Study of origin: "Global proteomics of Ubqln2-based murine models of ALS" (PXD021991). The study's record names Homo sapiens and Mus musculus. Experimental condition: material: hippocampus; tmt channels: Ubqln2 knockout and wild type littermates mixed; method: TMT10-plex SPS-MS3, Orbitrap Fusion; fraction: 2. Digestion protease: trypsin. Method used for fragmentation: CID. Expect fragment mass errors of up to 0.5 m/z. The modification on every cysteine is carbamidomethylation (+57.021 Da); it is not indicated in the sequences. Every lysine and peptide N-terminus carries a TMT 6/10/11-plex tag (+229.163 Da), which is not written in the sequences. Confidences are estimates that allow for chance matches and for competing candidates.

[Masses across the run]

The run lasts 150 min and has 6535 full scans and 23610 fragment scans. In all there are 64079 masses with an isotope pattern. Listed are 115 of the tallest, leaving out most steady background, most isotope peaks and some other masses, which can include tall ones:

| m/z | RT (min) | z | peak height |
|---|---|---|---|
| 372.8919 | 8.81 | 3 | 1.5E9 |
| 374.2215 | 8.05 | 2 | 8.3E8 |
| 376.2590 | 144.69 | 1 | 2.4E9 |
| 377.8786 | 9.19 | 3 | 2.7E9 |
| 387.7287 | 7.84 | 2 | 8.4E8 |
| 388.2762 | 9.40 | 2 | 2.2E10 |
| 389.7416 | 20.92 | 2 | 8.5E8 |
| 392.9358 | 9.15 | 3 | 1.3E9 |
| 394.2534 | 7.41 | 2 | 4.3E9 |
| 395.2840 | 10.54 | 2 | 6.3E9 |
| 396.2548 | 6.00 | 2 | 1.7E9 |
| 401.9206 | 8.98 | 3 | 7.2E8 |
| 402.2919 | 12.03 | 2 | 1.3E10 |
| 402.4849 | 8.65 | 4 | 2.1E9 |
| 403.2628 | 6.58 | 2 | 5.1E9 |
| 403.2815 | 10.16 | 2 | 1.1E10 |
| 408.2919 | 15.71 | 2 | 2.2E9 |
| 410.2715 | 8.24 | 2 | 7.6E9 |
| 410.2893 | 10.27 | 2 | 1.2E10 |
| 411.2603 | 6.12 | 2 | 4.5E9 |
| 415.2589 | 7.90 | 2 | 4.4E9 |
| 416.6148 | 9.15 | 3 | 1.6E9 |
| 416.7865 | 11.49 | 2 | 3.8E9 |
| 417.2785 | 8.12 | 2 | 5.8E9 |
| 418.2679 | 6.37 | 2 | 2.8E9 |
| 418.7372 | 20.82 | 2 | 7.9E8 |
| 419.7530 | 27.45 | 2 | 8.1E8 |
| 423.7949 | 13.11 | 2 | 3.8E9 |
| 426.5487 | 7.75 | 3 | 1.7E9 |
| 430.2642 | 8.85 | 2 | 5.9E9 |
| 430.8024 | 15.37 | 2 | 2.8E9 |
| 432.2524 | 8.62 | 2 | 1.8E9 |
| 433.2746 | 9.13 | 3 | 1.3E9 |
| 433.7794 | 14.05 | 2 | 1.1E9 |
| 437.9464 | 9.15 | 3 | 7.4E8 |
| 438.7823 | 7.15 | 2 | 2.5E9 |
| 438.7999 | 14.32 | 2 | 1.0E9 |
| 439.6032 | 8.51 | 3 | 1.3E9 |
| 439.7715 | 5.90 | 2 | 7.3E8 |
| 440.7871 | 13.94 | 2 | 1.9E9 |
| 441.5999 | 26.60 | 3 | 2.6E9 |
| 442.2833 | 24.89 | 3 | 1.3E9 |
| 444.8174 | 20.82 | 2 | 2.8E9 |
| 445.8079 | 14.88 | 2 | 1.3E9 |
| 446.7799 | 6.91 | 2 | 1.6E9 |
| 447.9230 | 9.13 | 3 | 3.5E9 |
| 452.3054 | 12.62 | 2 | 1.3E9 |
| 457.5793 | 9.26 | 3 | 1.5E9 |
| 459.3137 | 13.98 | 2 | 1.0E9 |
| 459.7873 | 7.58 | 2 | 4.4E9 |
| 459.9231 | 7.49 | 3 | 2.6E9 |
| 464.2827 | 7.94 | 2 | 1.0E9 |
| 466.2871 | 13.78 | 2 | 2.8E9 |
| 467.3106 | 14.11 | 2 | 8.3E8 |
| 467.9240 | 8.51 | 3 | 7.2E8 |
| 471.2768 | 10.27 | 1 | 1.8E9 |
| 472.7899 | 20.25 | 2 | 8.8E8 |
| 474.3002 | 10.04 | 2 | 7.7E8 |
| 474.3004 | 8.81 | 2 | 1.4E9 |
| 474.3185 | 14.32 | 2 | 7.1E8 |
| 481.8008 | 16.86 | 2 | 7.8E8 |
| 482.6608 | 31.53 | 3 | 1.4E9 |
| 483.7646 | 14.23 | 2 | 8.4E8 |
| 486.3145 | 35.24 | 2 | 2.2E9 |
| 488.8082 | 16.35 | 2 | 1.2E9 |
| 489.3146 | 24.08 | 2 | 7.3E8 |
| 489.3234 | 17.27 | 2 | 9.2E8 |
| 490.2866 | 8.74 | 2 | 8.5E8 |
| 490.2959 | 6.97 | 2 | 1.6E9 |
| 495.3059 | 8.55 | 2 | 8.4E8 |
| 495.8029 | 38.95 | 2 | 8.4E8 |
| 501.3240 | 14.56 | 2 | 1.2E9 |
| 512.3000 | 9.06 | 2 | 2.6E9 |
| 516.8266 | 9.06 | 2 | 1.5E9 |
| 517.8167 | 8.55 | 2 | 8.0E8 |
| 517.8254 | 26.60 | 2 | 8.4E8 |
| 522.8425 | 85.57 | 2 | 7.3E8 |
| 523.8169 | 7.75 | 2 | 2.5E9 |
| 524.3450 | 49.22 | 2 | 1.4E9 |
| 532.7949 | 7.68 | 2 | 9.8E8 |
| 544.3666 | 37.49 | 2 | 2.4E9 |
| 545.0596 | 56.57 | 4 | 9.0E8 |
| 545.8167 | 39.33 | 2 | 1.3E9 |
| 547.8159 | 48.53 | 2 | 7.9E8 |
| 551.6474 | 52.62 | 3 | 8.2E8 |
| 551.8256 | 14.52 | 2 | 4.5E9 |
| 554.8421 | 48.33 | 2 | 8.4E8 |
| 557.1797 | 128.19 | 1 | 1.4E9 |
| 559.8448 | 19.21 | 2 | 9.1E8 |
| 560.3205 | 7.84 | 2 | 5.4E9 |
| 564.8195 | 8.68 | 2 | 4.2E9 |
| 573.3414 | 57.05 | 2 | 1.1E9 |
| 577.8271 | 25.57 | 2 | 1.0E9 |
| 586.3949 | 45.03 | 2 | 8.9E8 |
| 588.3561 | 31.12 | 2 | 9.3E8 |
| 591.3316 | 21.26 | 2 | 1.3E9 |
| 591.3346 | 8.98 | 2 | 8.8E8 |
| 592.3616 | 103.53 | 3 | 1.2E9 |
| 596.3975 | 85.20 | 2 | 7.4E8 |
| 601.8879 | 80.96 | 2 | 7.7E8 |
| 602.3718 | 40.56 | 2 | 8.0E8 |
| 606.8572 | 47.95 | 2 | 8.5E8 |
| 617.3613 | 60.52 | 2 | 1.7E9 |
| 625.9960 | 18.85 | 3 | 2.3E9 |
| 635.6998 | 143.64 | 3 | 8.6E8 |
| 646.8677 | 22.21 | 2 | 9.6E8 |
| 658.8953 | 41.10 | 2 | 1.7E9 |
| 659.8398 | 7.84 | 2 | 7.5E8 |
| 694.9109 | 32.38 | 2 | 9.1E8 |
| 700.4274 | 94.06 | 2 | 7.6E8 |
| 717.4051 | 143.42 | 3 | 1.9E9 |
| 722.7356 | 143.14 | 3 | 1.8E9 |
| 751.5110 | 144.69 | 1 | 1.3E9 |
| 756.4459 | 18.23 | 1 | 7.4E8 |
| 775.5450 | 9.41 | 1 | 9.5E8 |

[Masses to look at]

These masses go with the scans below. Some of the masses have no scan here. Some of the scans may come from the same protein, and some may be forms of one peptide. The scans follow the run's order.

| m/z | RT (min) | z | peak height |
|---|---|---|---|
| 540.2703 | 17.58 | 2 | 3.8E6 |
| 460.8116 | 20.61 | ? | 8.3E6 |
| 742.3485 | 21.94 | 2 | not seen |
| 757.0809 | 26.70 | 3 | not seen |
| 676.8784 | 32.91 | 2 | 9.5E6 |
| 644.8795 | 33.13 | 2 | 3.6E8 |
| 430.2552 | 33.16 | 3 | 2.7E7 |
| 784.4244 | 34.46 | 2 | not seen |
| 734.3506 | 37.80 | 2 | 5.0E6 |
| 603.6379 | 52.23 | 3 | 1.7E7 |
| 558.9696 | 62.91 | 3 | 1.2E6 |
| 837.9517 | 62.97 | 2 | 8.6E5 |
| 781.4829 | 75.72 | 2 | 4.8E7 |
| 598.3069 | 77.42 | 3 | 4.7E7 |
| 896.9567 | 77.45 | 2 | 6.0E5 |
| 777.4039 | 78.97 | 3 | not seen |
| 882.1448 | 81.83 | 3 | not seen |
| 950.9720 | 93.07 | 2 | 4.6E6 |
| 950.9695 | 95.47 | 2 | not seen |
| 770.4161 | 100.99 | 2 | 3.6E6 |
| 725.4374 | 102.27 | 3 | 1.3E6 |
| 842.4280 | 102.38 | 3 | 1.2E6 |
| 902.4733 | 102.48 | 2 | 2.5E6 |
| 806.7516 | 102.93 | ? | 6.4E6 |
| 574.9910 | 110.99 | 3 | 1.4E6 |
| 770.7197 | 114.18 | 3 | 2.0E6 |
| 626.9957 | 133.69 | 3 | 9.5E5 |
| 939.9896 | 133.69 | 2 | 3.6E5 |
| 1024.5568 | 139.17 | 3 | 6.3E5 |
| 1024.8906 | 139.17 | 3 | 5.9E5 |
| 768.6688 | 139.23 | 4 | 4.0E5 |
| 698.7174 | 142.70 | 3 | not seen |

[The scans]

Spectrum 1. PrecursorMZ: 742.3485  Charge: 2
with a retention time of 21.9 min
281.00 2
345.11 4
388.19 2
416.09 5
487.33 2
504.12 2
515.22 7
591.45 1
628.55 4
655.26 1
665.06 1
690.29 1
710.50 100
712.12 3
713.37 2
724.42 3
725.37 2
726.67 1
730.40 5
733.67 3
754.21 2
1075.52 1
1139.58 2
Assigned peaks:
y6 730.40
b1 345.11
y6-H2O 712.12
y6-NH3 713.37
Candidate: DM(ox)YVPNPSCR
Match probability: 0.90
Could also be: none found

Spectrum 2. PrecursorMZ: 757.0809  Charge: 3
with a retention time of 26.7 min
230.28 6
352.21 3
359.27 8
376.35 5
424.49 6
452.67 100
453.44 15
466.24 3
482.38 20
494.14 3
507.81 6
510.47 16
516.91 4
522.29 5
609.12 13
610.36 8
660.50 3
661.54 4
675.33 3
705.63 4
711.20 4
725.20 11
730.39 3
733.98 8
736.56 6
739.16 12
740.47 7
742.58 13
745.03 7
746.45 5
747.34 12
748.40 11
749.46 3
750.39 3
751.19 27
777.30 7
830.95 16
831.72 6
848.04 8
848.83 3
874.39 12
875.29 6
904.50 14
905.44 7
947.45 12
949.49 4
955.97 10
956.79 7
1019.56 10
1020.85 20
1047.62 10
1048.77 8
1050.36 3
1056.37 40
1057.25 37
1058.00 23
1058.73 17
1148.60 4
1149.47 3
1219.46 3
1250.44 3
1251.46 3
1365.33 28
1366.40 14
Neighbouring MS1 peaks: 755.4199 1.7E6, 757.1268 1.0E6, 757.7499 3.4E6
Assigned peaks:
y1 376.35
y5 904.50
y5++ 452.67
y6 1019.56
y6++ 510.47
y7 1148.60
y8 1219.46
y10++ 711.20
y11++ 747.34
y13++ 830.95
y14++ 874.39
y15++ 955.97
b2 522.29
b3 609.12
b5 777.30
b7 949.49
b8 1050.36
b10 1250.44
b11 1365.33
b13++ 740.47
b15++ 947.45
a2 494.14
p-H2O+++ 751.19
y5 13C 905.44
y7 13C 1149.47
b10 13C 1251.46
b11 13C 1366.40
Candidate: EYSPAATTAEN(deam)GGGKK
Match probability: 0.98
Could also be: none found

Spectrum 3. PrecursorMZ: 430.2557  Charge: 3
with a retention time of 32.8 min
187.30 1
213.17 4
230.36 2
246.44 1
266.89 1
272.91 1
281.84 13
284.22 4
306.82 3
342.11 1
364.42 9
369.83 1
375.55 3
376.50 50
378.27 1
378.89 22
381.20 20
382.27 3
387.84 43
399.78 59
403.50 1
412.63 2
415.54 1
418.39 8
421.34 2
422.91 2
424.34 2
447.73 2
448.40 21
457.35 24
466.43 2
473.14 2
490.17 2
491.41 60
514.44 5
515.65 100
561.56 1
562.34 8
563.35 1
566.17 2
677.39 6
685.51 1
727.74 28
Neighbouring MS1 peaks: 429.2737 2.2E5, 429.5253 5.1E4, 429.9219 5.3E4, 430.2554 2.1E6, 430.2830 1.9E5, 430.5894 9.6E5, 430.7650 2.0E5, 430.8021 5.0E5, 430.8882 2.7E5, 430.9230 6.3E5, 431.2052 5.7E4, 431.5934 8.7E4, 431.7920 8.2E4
Assigned peaks:
y1 376.50
y2 491.41
y3 562.34
y3++ 281.84
y4 677.39
y5++ 387.84
b3 515.65
b4++ 306.82
b5 727.74
b5++ 364.42
b6++ 399.78
b7++ 457.35
y5-H2O++ 378.89
b7-H2O++ 448.40
y3 13C 563.35
Candidate: ATLPDADK
Match probability: 0.99
Could also be: none found

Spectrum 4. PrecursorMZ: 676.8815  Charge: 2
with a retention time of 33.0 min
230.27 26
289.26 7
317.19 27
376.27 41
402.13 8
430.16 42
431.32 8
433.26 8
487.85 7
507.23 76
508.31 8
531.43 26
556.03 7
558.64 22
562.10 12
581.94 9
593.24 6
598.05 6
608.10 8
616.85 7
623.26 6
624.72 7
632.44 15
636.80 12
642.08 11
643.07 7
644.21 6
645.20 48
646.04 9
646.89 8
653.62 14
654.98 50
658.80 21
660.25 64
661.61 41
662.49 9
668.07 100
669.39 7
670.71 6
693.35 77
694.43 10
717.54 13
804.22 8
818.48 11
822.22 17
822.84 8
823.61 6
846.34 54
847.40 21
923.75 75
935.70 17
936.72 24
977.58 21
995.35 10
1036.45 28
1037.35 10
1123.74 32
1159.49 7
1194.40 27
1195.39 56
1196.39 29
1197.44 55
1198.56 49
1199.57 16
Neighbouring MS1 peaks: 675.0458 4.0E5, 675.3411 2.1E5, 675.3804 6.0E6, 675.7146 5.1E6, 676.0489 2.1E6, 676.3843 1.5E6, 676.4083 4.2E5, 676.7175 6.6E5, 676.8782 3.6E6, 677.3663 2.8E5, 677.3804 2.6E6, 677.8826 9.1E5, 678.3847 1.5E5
Assigned peaks:
y1 376.27
y2 507.23
y4 693.35
y5 822.22
y6 923.75
y7 1036.45
b1 317.19
b2 430.16
b3 531.43
b4 660.25
b5 717.54
b6 846.34
b7 977.58
a1 289.26
a2 402.13
p-H2O++ 668.07
b2 13C 431.32
y2 13C 508.31
y4 13C 694.43
b6 13C 847.40
y7 13C 1037.35
Candidate: SLTEGEMK
Match probability: 0.99
Could also be: none found

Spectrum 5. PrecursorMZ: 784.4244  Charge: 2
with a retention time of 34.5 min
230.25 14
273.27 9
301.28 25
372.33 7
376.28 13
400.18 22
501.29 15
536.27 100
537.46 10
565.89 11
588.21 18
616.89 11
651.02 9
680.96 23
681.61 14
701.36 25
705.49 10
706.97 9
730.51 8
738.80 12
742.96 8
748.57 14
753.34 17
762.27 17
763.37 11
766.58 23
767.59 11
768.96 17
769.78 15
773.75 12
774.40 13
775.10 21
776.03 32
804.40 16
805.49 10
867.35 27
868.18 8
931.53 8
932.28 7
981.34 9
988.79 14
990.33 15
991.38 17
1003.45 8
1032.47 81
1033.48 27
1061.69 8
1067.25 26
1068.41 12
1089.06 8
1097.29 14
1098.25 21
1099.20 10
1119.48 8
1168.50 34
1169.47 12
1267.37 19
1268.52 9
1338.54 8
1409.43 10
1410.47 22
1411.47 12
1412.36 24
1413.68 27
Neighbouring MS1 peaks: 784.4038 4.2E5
Assigned peaks:
y1 376.28
y2 536.27
y5 867.35
y8 1168.50
b1 301.28
b2 400.18
b3 501.29
b4 588.21
b5 701.36
b8 1032.47
y4-H2O 762.27
a1 273.27
a2 372.33
y2 13C 537.46
y5 13C 868.18
b8 13C 1033.48
y8 13C 1169.47
Candidate: AVTSLSEDCK
Match probability: 0.99
Could also be: none found

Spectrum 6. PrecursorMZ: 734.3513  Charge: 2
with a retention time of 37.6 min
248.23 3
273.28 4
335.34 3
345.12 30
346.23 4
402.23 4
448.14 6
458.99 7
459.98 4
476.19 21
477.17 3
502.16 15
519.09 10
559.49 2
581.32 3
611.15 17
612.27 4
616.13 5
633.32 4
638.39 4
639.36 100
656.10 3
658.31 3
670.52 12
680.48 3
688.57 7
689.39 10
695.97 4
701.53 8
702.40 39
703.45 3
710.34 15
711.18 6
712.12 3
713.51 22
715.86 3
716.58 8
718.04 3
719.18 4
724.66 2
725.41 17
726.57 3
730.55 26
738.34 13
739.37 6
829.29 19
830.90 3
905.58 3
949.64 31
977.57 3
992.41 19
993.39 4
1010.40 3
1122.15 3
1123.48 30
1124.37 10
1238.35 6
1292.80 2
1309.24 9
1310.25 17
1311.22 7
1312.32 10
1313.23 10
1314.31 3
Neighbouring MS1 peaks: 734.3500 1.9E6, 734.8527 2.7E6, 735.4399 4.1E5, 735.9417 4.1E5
Assigned peaks:
y4 519.09
y5 633.32
y6 730.55
y7 829.29
y8 992.41
y9 1123.48
b1 345.12
b2 476.19
b3 639.36
b4 738.34
b6 949.64
y4-NH3 502.16
y5-NH3 616.13
a2 448.14
a3 611.15
a4 710.34
p-H2O++ 725.41
b2 13C 477.17
b4 13C 739.37
y8 13C 993.39
y9 13C 1124.37
Candidate: DMYVPNPSCR
Match probability: 0.99
Could also be: none found

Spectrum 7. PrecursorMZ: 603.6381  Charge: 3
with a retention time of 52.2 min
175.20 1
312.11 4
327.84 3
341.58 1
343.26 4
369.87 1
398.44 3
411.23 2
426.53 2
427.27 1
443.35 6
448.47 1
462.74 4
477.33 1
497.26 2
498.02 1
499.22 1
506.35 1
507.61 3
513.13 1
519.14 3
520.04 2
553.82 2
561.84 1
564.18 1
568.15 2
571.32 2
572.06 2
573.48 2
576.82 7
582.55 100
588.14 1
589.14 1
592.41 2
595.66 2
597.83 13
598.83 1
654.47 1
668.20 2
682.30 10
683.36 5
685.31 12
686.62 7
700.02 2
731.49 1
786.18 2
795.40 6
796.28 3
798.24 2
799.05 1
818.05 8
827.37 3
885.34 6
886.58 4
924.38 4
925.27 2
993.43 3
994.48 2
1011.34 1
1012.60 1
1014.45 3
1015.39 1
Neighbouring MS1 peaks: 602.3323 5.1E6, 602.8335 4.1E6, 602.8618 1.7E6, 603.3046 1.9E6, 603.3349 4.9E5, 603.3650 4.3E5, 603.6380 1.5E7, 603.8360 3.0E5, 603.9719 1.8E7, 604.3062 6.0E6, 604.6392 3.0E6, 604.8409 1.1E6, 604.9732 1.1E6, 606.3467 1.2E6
Assigned peaks:
y2 312.11
y3 411.23
y4 571.32
y5 685.31
y5++ 343.26
y7 885.34
y7++ 443.35
y8 1014.45
y8++ 507.61
b3 519.14
b4 682.30
b5 795.40
b6 924.38
b6++ 462.74
b10++ 700.02
b12++ 818.05
y5-NH3 668.20
b7-H2O 993.43
b8-H2O++ 553.82
p-H2O+++ 597.83
b4 13C 683.36
b5 13C 796.28
b6 13C 925.27
b7-H2O 13C 994.48
y8 13C 1015.39
Candidate: AM(ox)AYLESINCVHR
Match probability: 0.99
Could also be: none found

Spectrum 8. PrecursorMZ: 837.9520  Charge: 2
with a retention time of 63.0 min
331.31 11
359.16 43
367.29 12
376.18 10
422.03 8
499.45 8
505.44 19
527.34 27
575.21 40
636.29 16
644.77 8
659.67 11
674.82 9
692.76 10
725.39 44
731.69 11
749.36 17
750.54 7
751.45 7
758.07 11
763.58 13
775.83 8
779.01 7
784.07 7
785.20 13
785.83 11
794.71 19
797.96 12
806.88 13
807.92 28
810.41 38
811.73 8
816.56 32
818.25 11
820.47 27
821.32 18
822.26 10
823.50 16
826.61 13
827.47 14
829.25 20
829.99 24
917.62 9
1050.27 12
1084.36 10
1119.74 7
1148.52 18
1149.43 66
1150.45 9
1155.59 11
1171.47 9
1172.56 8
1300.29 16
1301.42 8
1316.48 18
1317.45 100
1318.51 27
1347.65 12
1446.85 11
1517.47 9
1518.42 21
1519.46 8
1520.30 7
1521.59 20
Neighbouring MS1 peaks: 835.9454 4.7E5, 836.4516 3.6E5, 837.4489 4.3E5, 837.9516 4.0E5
Assigned peaks:
y1 376.18
y3 636.29
y4 749.36
y5 820.47
y8 1148.52
y8++ 575.21
b1 359.16
b3 527.34
a1 331.31
y4 13C 750.54
y5 13C 821.32
Candidate: EPAPCAALMEK
Match probability: 0.99
Could also be: none found

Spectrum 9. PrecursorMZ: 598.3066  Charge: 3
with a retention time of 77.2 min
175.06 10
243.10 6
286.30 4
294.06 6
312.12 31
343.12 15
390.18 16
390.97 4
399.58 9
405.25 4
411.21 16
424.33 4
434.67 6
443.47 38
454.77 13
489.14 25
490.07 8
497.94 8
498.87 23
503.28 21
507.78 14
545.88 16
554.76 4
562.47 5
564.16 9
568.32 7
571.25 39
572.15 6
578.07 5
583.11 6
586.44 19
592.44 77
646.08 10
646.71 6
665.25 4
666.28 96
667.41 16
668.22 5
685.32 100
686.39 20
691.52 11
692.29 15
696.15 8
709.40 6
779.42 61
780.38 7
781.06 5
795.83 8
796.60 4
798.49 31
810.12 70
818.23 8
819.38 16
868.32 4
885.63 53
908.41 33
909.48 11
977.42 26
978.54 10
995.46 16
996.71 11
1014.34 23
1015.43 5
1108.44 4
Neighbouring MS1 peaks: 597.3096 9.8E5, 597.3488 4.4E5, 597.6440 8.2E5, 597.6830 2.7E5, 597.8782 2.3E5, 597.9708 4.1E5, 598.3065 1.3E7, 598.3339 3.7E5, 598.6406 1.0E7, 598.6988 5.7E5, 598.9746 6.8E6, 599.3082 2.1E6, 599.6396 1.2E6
Relative to scan 7, this peptide measures about 15.99 Da lighter. Recurring here: that scan's y2, y3, y4, y5, y5++, y7++, y8 and y8++. Shifted by that mass, divided by the ion's charge: scan 7's b3 to 503.28, b4 to 666.28, b5 to 779.42, b6 to 908.41, b10++ to 692.29.
Assigned peaks:
y1 175.06
y2 312.12
y3 411.21
y4 571.25
y4++ 286.30
y5 685.32
y5++ 343.12
y6 798.49
y6++ 399.58
y7++ 443.47
y8 1014.34
y8++ 507.78
y9++ 564.16
y10++ 646.08
b3 503.28
b4 666.28
b5 779.42
b5++ 390.18
b6 908.41
b7 995.46
b8 1108.44
b8++ 554.76
b10++ 692.29
b12++ 810.12
y2-H2O 294.06
b7-H2O 977.42
b7-H2O++ 489.14
b8-H2O++ 545.88
b6++ or y11+++ 454.77
p-H2O+++ 592.44
y4 13C 572.15
b4 13C 667.41
y5 13C 686.39
b5 13C 780.38
b6 13C 909.48
b7-H2O 13C 978.54
y8 13C 1015.43
Candidate: AMAYLESINCVHR
Match probability: 0.99
Could also be: none found

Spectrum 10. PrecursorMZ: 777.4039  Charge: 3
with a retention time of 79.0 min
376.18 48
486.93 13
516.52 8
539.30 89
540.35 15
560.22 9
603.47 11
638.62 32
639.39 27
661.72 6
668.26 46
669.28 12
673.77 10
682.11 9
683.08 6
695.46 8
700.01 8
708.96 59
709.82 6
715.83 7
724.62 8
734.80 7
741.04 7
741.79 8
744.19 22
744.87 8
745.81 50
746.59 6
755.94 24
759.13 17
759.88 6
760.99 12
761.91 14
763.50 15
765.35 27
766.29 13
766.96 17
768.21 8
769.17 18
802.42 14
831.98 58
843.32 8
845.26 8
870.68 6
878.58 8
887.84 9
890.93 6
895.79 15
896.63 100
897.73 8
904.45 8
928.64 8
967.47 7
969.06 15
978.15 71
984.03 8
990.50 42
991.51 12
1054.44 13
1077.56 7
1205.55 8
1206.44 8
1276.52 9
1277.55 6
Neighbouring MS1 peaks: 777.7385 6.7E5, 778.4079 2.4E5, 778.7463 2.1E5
Assigned peaks:
y1 376.18
y2 539.30
y3 668.26
y6 967.47
y7 1054.44
b7 990.50
b8 1077.56
b9 1205.55
b9++ 603.47
b10 1276.52
b10++ 638.62
b11++ 682.11
b14++ 831.98
b16++ 978.15
y4-H2O 763.50
b3-H2O 560.22
b12-H2O++ 708.96
b16-H2O++ 969.06
b15++ or y5 896.63
y2 13C 540.35
y3 13C 669.28
b7 13C 991.51
b10 13C 1277.55
Candidate: TCSPTTLSQASADLEYK
Match probability: 0.99
Could also be: none found

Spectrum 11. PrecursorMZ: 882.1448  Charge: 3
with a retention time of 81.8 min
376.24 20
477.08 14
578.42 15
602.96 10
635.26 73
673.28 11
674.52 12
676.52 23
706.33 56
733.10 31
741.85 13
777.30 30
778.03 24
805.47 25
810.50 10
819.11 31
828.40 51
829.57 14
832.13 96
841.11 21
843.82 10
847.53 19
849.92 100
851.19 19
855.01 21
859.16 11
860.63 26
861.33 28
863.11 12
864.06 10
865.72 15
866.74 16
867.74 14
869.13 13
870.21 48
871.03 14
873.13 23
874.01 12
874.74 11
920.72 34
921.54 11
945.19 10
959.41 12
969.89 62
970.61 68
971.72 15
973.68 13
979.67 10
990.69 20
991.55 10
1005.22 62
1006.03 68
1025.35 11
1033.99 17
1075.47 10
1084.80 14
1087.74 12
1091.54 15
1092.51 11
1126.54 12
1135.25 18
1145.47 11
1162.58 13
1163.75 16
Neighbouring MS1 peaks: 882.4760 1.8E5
Assigned peaks:
y1 376.24
y3 578.42
y4 635.26
y5 706.33
y6 805.47
y8 990.69
y9 1091.54
y10 1162.58
b4 673.28
b5 810.50
b11++ 741.85
b12++ 777.30
b13++ 828.40
b15++ 920.72
b16++ 969.89
b18++ 1033.99
b19++ 1084.80
b20++ 1135.25
b10-H2O++ 676.52
b11-H2O++ 733.10
b13-H2O++ 819.11
b14-H2O++ 847.53
y8 13C 991.55
y9 13C 1092.51
Candidate: CLAVHPDM(ox)VTIATGQVAGTTK
Match probability: 0.99
Could also be: none found

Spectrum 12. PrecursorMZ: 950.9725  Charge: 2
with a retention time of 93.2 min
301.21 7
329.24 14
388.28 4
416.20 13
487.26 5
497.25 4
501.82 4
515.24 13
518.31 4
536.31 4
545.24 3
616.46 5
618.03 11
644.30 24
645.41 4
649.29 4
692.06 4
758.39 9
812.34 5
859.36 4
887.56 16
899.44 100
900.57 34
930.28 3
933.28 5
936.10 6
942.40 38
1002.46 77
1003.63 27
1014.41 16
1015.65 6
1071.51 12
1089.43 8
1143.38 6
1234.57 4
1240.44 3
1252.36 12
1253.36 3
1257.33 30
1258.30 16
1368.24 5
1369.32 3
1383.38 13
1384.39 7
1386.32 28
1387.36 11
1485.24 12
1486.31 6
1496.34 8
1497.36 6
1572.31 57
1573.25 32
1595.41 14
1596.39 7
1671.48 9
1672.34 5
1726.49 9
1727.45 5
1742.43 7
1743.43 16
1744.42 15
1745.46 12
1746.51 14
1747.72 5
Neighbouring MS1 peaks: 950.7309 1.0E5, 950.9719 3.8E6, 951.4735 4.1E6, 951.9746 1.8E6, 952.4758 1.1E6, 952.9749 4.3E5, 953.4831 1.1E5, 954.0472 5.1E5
Assigned peaks:
y4 518.31
y5 649.29
y6 812.34
y7 899.44
y8 1014.41
y9 1143.38
y10 1257.33
y11 1386.32
y13 1572.31
b1 329.24
b2 416.20
b3 515.24
b4 644.30
b5 758.39
b6 887.56
b7 1002.46
b8 1089.43
b9 1252.36
b10 1383.38
b13 1726.49
y10-NH3 1240.44
b3-H2O 497.25
b8-H2O 1071.51
b9-H2O 1234.57
a1 301.21
a2 388.28
a3 487.26
a4 616.46
a6 859.36
b4 13C 645.41
y7 13C 900.57
b7 13C 1003.63
b9 13C 1253.36
y10 13C 1258.30
b10 13C 1384.39
y11 13C 1387.36
y13 13C 1573.25
b13 13C 1727.45
Candidate: VSVENEDSYMLVMR
Match probability: 0.99
Could also be: none found

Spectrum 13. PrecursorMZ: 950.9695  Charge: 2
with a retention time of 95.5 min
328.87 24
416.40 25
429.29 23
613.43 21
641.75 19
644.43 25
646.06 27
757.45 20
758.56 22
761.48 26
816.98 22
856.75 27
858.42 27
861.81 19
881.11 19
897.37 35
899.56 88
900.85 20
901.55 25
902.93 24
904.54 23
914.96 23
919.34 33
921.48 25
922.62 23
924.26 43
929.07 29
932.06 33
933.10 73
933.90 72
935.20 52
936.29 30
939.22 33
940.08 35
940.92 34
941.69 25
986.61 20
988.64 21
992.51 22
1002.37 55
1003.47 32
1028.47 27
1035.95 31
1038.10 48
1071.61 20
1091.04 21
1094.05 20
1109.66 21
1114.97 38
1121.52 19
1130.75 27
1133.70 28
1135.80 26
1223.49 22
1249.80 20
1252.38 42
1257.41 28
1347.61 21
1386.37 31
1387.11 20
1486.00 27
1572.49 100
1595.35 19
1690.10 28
Same precursor as scan 12, but 2 min later. The peaks in common include that scan's b1, b4, b7, b9, y7, y10, y11 and y13.
Assigned peaks:
y7 899.56
y10 1257.41
y11 1386.37
y13 1572.49
b1 328.87
b4 644.43
b7 1002.37
b9 1252.38
b7 13C 1003.47
Candidate: VSVENEDSYMLVMR
Match probability: 0.99
Could also be: none found

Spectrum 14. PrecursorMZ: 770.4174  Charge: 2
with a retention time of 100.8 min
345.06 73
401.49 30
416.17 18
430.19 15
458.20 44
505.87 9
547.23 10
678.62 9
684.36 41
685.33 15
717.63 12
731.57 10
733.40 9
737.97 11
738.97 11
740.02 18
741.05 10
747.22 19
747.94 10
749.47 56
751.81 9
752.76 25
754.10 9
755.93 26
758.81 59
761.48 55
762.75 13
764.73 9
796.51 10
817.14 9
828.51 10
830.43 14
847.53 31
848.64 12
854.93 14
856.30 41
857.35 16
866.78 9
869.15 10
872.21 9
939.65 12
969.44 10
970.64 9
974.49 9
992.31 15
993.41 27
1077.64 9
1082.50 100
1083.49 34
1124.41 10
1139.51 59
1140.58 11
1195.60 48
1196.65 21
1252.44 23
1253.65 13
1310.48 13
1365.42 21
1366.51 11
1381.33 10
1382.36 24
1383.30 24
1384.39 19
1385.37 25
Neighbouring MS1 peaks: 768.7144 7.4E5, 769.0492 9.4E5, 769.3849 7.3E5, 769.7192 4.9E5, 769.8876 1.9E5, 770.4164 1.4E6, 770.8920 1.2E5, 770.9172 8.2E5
Assigned peaks:
y3 401.49
y6 856.30
y8 1082.50
y9 1195.60
b1 345.06
b2 458.20
b4 684.36
b5 847.53
b7 1139.51
b8 1252.44
b6-H2O 992.31
a2 430.19
p-H2O++ 761.48
b4 13C 685.33
b5 13C 848.64
y6 13C 857.35
y8 13C 1083.49
b7 13C 1140.58
y9 13C 1196.65
Candidate: DLPEYYELIR
Match probability: 0.99
Could also be: none found

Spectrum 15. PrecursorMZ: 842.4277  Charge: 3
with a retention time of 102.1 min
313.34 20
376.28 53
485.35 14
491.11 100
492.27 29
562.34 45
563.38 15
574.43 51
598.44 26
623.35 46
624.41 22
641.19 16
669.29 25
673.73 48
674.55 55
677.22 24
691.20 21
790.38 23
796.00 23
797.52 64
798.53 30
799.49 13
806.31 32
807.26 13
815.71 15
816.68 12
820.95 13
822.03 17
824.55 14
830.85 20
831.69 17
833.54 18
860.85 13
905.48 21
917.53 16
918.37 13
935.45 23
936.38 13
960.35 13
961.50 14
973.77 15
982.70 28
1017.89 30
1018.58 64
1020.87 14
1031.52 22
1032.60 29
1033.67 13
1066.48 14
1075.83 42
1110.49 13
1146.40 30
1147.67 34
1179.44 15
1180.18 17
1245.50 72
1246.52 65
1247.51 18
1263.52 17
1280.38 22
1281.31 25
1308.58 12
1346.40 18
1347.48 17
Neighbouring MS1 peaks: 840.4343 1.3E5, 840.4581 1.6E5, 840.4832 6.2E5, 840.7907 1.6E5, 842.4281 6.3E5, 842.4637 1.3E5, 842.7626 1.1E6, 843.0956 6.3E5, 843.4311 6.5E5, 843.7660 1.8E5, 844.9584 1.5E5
Assigned peaks:
y1 376.28
y2 491.11
y3 562.34
y4 691.20
y5 806.31
y6 935.45
y8 1179.44
y9 1280.38
y16++ 1020.87
b3 485.35
b4 598.44
b5 669.29
b6 797.52
b7 960.35
b8 1031.52
b9 1146.40
b10 1245.50
b10++ 623.35
b11++ 673.73
b13++ 796.00
b14++ 860.85
b16++ 982.70
b17++ 1017.89
b18++ 1075.83
b18-H2O++ 1066.48
y2 13C 492.27
y3 13C 563.38
b6 13C 798.53
y5 13C 807.26
y6 13C 936.38
b10 13C 1246.52
Candidate: AALLAQYADVTDEEDEADK
Match probability: 0.99
Could also be: none found

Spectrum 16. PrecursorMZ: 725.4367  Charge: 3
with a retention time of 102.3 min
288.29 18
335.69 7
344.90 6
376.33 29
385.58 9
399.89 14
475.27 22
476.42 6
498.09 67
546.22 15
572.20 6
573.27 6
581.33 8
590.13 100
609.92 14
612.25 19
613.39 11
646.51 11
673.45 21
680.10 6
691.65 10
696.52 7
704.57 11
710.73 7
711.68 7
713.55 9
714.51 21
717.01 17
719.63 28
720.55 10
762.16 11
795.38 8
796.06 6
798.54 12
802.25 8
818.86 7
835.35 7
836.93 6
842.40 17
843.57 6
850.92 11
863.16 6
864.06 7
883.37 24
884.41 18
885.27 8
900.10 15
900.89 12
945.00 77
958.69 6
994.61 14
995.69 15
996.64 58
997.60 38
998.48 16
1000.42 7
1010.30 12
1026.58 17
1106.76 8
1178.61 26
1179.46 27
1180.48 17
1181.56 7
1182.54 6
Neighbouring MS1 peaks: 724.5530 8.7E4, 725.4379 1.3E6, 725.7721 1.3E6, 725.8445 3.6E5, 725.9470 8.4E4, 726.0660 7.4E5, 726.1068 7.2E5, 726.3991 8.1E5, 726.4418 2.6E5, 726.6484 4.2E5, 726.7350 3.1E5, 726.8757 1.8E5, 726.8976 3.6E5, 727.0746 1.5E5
Assigned peaks:
y1 376.33
y2 475.27
y3 612.25
y5 798.54
y5++ 399.89
y7 994.61
y7++ 498.09
y9 1178.61
y9++ 590.13
y10++ 646.51
y13++ 802.25
b3 572.20
b4 673.45
b6 883.37
b7 996.64
b14++ 850.92
b15++ 900.10
b11-H2O++ 680.10
p-H2O+++ 719.63
y2 13C 476.42
b7 13C 997.60
Candidate: TLQTPLLPSPVADHVK
Match probability: 0.99
Could also be: none found

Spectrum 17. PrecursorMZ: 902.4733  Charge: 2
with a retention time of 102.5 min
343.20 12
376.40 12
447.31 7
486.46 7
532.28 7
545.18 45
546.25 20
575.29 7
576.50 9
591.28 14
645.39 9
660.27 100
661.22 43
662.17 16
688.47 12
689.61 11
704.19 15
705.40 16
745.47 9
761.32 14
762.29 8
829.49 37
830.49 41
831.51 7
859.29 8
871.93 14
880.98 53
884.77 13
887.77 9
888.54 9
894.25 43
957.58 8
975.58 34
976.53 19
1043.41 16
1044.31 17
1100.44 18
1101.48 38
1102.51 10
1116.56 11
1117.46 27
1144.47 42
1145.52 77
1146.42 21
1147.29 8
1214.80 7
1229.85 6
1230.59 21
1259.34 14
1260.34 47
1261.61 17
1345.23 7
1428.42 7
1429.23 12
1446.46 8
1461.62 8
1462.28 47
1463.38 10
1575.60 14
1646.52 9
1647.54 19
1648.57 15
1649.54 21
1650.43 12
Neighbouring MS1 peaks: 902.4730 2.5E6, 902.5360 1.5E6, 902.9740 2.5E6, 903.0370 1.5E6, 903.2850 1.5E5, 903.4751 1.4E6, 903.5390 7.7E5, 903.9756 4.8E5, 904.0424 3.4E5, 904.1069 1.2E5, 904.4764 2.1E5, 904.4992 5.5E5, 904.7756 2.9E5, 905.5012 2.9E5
Assigned peaks:
y5 591.28
y6 704.19
y9 1043.41
y10 1144.47
y11 1259.34
y13 1461.62
b1 343.20
b3 545.18
b4 660.27
b5 761.32
b8 1100.44
p-NH3++ 894.25
b3 13C 546.25
b4 13C 661.22
b5 13C 762.29
Candidate: ISDDTPLEIMTSPR
Match probability: 0.90
Could also be: none found

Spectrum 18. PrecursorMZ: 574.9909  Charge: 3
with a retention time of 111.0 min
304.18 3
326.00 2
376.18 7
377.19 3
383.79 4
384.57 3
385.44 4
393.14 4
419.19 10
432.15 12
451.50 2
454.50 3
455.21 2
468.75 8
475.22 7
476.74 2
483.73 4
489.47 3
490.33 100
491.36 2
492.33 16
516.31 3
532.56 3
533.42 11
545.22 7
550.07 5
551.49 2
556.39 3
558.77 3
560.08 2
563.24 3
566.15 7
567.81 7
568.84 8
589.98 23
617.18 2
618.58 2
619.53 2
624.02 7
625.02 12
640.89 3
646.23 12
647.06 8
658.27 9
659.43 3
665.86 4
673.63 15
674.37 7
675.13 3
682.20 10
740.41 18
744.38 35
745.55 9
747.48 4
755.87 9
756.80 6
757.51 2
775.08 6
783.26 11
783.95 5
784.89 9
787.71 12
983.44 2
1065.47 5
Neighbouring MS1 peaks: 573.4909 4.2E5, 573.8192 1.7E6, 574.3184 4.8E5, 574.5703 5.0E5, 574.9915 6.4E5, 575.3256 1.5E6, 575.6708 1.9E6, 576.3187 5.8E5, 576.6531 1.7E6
Assigned peaks:
y2 304.18
y3 432.15
y4 545.22
y5 658.27
y8 983.44
y8++ 492.33
b2 455.21
b5 740.41
b6++ 419.19
b7++ 468.75
b8 1065.47
b8++ 533.42
b9++ 589.98
b10++ 646.23
y5 13C 659.43
Candidate: PQGLDPVEILQER
Match probability: 0.99
Could also be: none found

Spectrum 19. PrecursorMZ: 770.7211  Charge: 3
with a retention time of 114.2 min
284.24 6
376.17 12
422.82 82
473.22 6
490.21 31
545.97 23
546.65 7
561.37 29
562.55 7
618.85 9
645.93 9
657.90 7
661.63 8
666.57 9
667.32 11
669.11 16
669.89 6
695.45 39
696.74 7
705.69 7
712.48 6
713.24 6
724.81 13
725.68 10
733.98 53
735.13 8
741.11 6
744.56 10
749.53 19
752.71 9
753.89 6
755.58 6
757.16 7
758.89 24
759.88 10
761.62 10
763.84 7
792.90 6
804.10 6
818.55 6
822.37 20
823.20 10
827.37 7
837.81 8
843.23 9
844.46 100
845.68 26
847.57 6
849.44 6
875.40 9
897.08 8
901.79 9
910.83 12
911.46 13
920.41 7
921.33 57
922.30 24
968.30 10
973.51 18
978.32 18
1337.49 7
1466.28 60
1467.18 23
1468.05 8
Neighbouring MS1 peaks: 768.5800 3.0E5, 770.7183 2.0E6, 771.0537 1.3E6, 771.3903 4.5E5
Assigned peaks:
y1 376.17
y2 490.21
y3 561.37
y5 844.46
y5++ 422.82
y6 973.51
y9++ 667.32
y10++ 695.45
y11++ 744.56
y12++ 818.55
b5 822.37
b6 921.33
b7 978.32
b10 1337.49
b10++ 669.11
b11 1466.28
b11++ 733.98
b13++ 875.40
b14++ 910.83
b15++ 968.30
y2-NH3 473.22
y5-NH3 827.37
y9-H2O++ 657.90
b11-H2O++ 724.81
b14-H2O++ 901.79
y3 13C 562.55
b5 13C 823.20
b6 13C 922.30
b11 13C 1467.18
Candidate: DENSFVGPDFEPWANK
Match probability: 0.99
Could also be: none found

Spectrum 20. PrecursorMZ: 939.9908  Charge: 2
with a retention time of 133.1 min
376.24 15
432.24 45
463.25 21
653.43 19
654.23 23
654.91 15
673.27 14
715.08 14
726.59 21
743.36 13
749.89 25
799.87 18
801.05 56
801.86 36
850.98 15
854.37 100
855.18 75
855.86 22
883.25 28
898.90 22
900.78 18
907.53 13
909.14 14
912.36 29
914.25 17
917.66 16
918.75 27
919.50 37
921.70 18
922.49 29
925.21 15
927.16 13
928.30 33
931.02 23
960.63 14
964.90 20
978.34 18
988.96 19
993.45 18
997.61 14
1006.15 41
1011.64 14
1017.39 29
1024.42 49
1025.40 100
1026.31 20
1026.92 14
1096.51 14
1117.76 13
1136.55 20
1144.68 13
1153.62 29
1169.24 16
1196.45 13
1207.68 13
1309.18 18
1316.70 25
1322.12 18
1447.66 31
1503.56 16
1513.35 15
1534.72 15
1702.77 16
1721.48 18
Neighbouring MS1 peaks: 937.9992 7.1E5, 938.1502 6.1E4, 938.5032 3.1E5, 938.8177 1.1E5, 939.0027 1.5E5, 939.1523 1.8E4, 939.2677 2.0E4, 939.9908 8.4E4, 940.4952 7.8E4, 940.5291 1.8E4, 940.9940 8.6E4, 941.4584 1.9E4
Assigned peaks:
y1 376.24
y2 463.25
y5 854.37
y7 1024.42
y8 1153.62
y9 1316.70
y10 1447.66
b2 432.24
b6 912.36
b7 1025.40
b11 1503.56
y8-NH3 1136.55
p-H2O++ 931.02
b7 13C 1026.31
Candidate: SDMYEGLPFFSK
Match probability: 0.99
Could also be: none found

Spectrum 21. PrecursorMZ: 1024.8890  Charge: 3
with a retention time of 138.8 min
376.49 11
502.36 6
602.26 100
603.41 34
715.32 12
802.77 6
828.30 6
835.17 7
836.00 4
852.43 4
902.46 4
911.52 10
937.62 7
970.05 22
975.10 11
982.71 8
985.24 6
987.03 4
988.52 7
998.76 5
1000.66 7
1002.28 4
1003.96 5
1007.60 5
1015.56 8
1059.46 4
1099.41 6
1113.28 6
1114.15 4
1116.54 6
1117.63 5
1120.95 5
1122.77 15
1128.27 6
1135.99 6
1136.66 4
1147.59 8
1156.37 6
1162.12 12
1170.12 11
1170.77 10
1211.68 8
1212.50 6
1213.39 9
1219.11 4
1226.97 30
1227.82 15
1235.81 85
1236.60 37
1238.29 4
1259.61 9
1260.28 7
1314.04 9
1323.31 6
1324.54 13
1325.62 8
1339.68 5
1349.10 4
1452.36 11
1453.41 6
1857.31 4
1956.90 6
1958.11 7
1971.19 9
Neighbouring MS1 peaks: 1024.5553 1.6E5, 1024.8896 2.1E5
Assigned peaks:
y3 602.26
y4 715.32
y8 1116.54
b3 502.36
b7 985.24
b9 1211.68
b10 1324.54
b13++ 835.17
b19++ 1122.77
b21++ 1235.81
b20-H2O++ 1170.12
b23-H2O++ 1339.68
b21-H2O++ or b21-NH3++ 1226.97
y3 13C 603.41
b9 13C 1212.50
b10 13C 1325.62
Candidate: NSAPEQELLLQDTTSVSNSLLPEK isolated at M+1
Match probability: 0.85
Could also be: none found

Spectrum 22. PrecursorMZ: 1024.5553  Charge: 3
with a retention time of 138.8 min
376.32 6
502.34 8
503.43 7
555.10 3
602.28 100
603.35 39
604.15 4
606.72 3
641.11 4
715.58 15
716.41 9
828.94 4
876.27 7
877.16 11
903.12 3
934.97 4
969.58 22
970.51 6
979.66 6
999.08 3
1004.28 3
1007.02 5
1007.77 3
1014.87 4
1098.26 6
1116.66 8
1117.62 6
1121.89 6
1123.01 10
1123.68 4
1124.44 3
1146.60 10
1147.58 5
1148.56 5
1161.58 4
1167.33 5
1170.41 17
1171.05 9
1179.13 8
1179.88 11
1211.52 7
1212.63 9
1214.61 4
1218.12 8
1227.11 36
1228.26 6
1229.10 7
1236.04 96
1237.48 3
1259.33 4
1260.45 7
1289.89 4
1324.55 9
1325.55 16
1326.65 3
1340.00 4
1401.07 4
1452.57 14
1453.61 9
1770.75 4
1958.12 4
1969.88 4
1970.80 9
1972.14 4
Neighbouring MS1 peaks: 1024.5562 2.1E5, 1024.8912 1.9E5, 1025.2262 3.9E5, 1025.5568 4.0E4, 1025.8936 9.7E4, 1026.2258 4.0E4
Assigned peaks:
y1 376.32
y3 602.28
y4 715.58
y8 1116.66
b3 502.34
b9 1211.52
b10 1324.55
b11 1452.57
b19++ 1123.01
b20++ 1179.13
b21++ 1236.04
b16-H2O++ 969.58
b21-H2O++ or b21-NH3++ 1227.11
y3 13C 603.35
y4 13C 716.41
y8 13C 1117.62
b11 13C 1453.61
Candidate: NSAPEQELLLQDTTSVSNSLLPEK
Match probability: 0.90
Could also be: none found

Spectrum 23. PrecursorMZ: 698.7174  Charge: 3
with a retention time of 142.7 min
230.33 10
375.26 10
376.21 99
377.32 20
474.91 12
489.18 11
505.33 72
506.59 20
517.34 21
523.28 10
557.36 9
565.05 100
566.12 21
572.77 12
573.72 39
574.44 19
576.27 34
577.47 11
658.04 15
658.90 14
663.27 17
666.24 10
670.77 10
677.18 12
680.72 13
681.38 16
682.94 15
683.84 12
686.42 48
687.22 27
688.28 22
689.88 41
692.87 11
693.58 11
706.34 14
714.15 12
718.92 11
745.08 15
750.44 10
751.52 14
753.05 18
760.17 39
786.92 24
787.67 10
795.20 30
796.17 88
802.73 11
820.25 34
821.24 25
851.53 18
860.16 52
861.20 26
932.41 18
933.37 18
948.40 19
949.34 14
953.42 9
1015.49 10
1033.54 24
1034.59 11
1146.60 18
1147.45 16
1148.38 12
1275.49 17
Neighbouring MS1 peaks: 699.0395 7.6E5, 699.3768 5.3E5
Assigned peaks:
y1 376.21
y2 505.33
y3 576.27
y6 948.40
y6++ 474.91
b6 932.41
b7 1033.54
b7++ 517.34
b8 1146.60
b8++ 573.72
b11++ 760.17
b12++ 795.20
b13++ 860.16
b7-H2O 1015.49
b8-H2O++ 565.05
b10-H2O++ 686.42
a3 557.36
y5 or y12++ 820.25
p-H2O+++ 692.87
y1 13C 377.32
y3 13C 577.47
y6 13C 949.34
b7 13C 1034.59
b8 13C 1147.45
Candidate: ILEEFATLQDEAEK
Match probability: 0.99
Could also be: none found

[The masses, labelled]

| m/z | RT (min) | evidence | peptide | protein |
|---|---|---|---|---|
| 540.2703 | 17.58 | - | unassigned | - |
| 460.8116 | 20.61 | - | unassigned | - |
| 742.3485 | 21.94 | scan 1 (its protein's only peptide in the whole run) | DM(ox)YVPNPSCR | Hectd3 (rests on one peptide) |
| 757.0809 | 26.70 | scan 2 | EYSPAATTAEN(deam)GGGKK | Atp1a2 |
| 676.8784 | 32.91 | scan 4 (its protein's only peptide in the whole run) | SLTEGEMK | Sash1 (rests on one peptide) |
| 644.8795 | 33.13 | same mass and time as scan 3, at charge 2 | ATLPDADK | Actn1 |
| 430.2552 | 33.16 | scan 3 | ATLPDADK | Actn1 |
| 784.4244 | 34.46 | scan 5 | AVTSLSEDCK | Ptk2b |
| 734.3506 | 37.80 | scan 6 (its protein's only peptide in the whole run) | DMYVPNPSCR | Hectd3 (rests on one peptide) |
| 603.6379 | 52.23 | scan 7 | AM(ox)AYLESINCVHR | Ptk2b |
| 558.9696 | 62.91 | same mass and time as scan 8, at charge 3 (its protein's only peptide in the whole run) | EPAPCAALMEK | Hgh1 (rests on one peptide) |
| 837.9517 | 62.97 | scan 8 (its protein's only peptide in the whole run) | EPAPCAALMEK | Hgh1 (rests on one peptide) |
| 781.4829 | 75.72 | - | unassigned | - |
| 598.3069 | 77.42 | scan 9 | AMAYLESINCVHR | Ptk2b |
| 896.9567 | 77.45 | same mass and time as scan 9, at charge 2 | AMAYLESINCVHR | Ptk2b |
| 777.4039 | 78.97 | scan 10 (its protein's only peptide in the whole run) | TCSPTTLSQASADLEYK | Trim25 (rests on one peptide) |
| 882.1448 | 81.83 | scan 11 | CLAVHPDM(ox)VTIATGQVAGTTK | Eml2 |
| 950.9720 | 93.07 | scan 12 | VSVENEDSYMLVMR | Pip4k2c |
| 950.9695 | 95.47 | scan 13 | VSVENEDSYMLVMR | Pip4k2c |
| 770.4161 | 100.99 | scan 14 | DLPEYYELIR | Smarca2 |
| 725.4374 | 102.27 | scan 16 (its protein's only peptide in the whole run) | TLQTPLLPSPVADHVK | EPB41L4B (rests on one peptide) |
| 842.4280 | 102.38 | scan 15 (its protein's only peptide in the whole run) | AALLAQYADVTDEEDEADK | Ccdc43 (rests on one peptide) |
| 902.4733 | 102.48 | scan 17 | ISDDTPLEIMTSPR | Bcas3 |
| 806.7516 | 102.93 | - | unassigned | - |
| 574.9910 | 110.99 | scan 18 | PQGLDPVEILQER | Smarca2 |
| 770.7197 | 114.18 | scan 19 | DENSFVGPDFEPWANK | Vps35l |
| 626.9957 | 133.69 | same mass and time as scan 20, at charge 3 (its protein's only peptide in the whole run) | SDMYEGLPFFSK | Pnpla8 (rests on one peptide) |
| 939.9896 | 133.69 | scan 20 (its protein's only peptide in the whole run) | SDMYEGLPFFSK | Pnpla8 (rests on one peptide) |
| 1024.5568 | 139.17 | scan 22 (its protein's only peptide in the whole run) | NSAPEQELLLQDTTSVSNSLLPEK | Gfod1 (rests on one peptide) |
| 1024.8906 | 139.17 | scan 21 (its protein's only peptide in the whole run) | NSAPEQELLLQDTTSVSNSLLPEK isolated at M+1 | Gfod1 (rests on one peptide) |
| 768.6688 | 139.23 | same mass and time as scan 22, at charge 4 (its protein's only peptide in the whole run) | NSAPEQELLLQDTTSVSNSLLPEK | Gfod1 (rests on one peptide) |
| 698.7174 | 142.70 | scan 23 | ILEEFATLQDEAEK | Naa35 |

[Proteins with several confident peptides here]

- Scans 5, 7 and 9: 2 peptides of Protein-tyrosine kinase 2-beta (Ptk2b, Q9QVP9). These scans cover residues 536-548 and 964-973 of its 1009 residues.
- Scans 14 and 18: 2 peptides of SWI/SNF-related matrix-associated actin-dependent regulator of chromatin subfamily A member 2 (Smarca2, Q6DIC0). These scans cover residues 339-351 and 1422-1431 of its 1577 residues.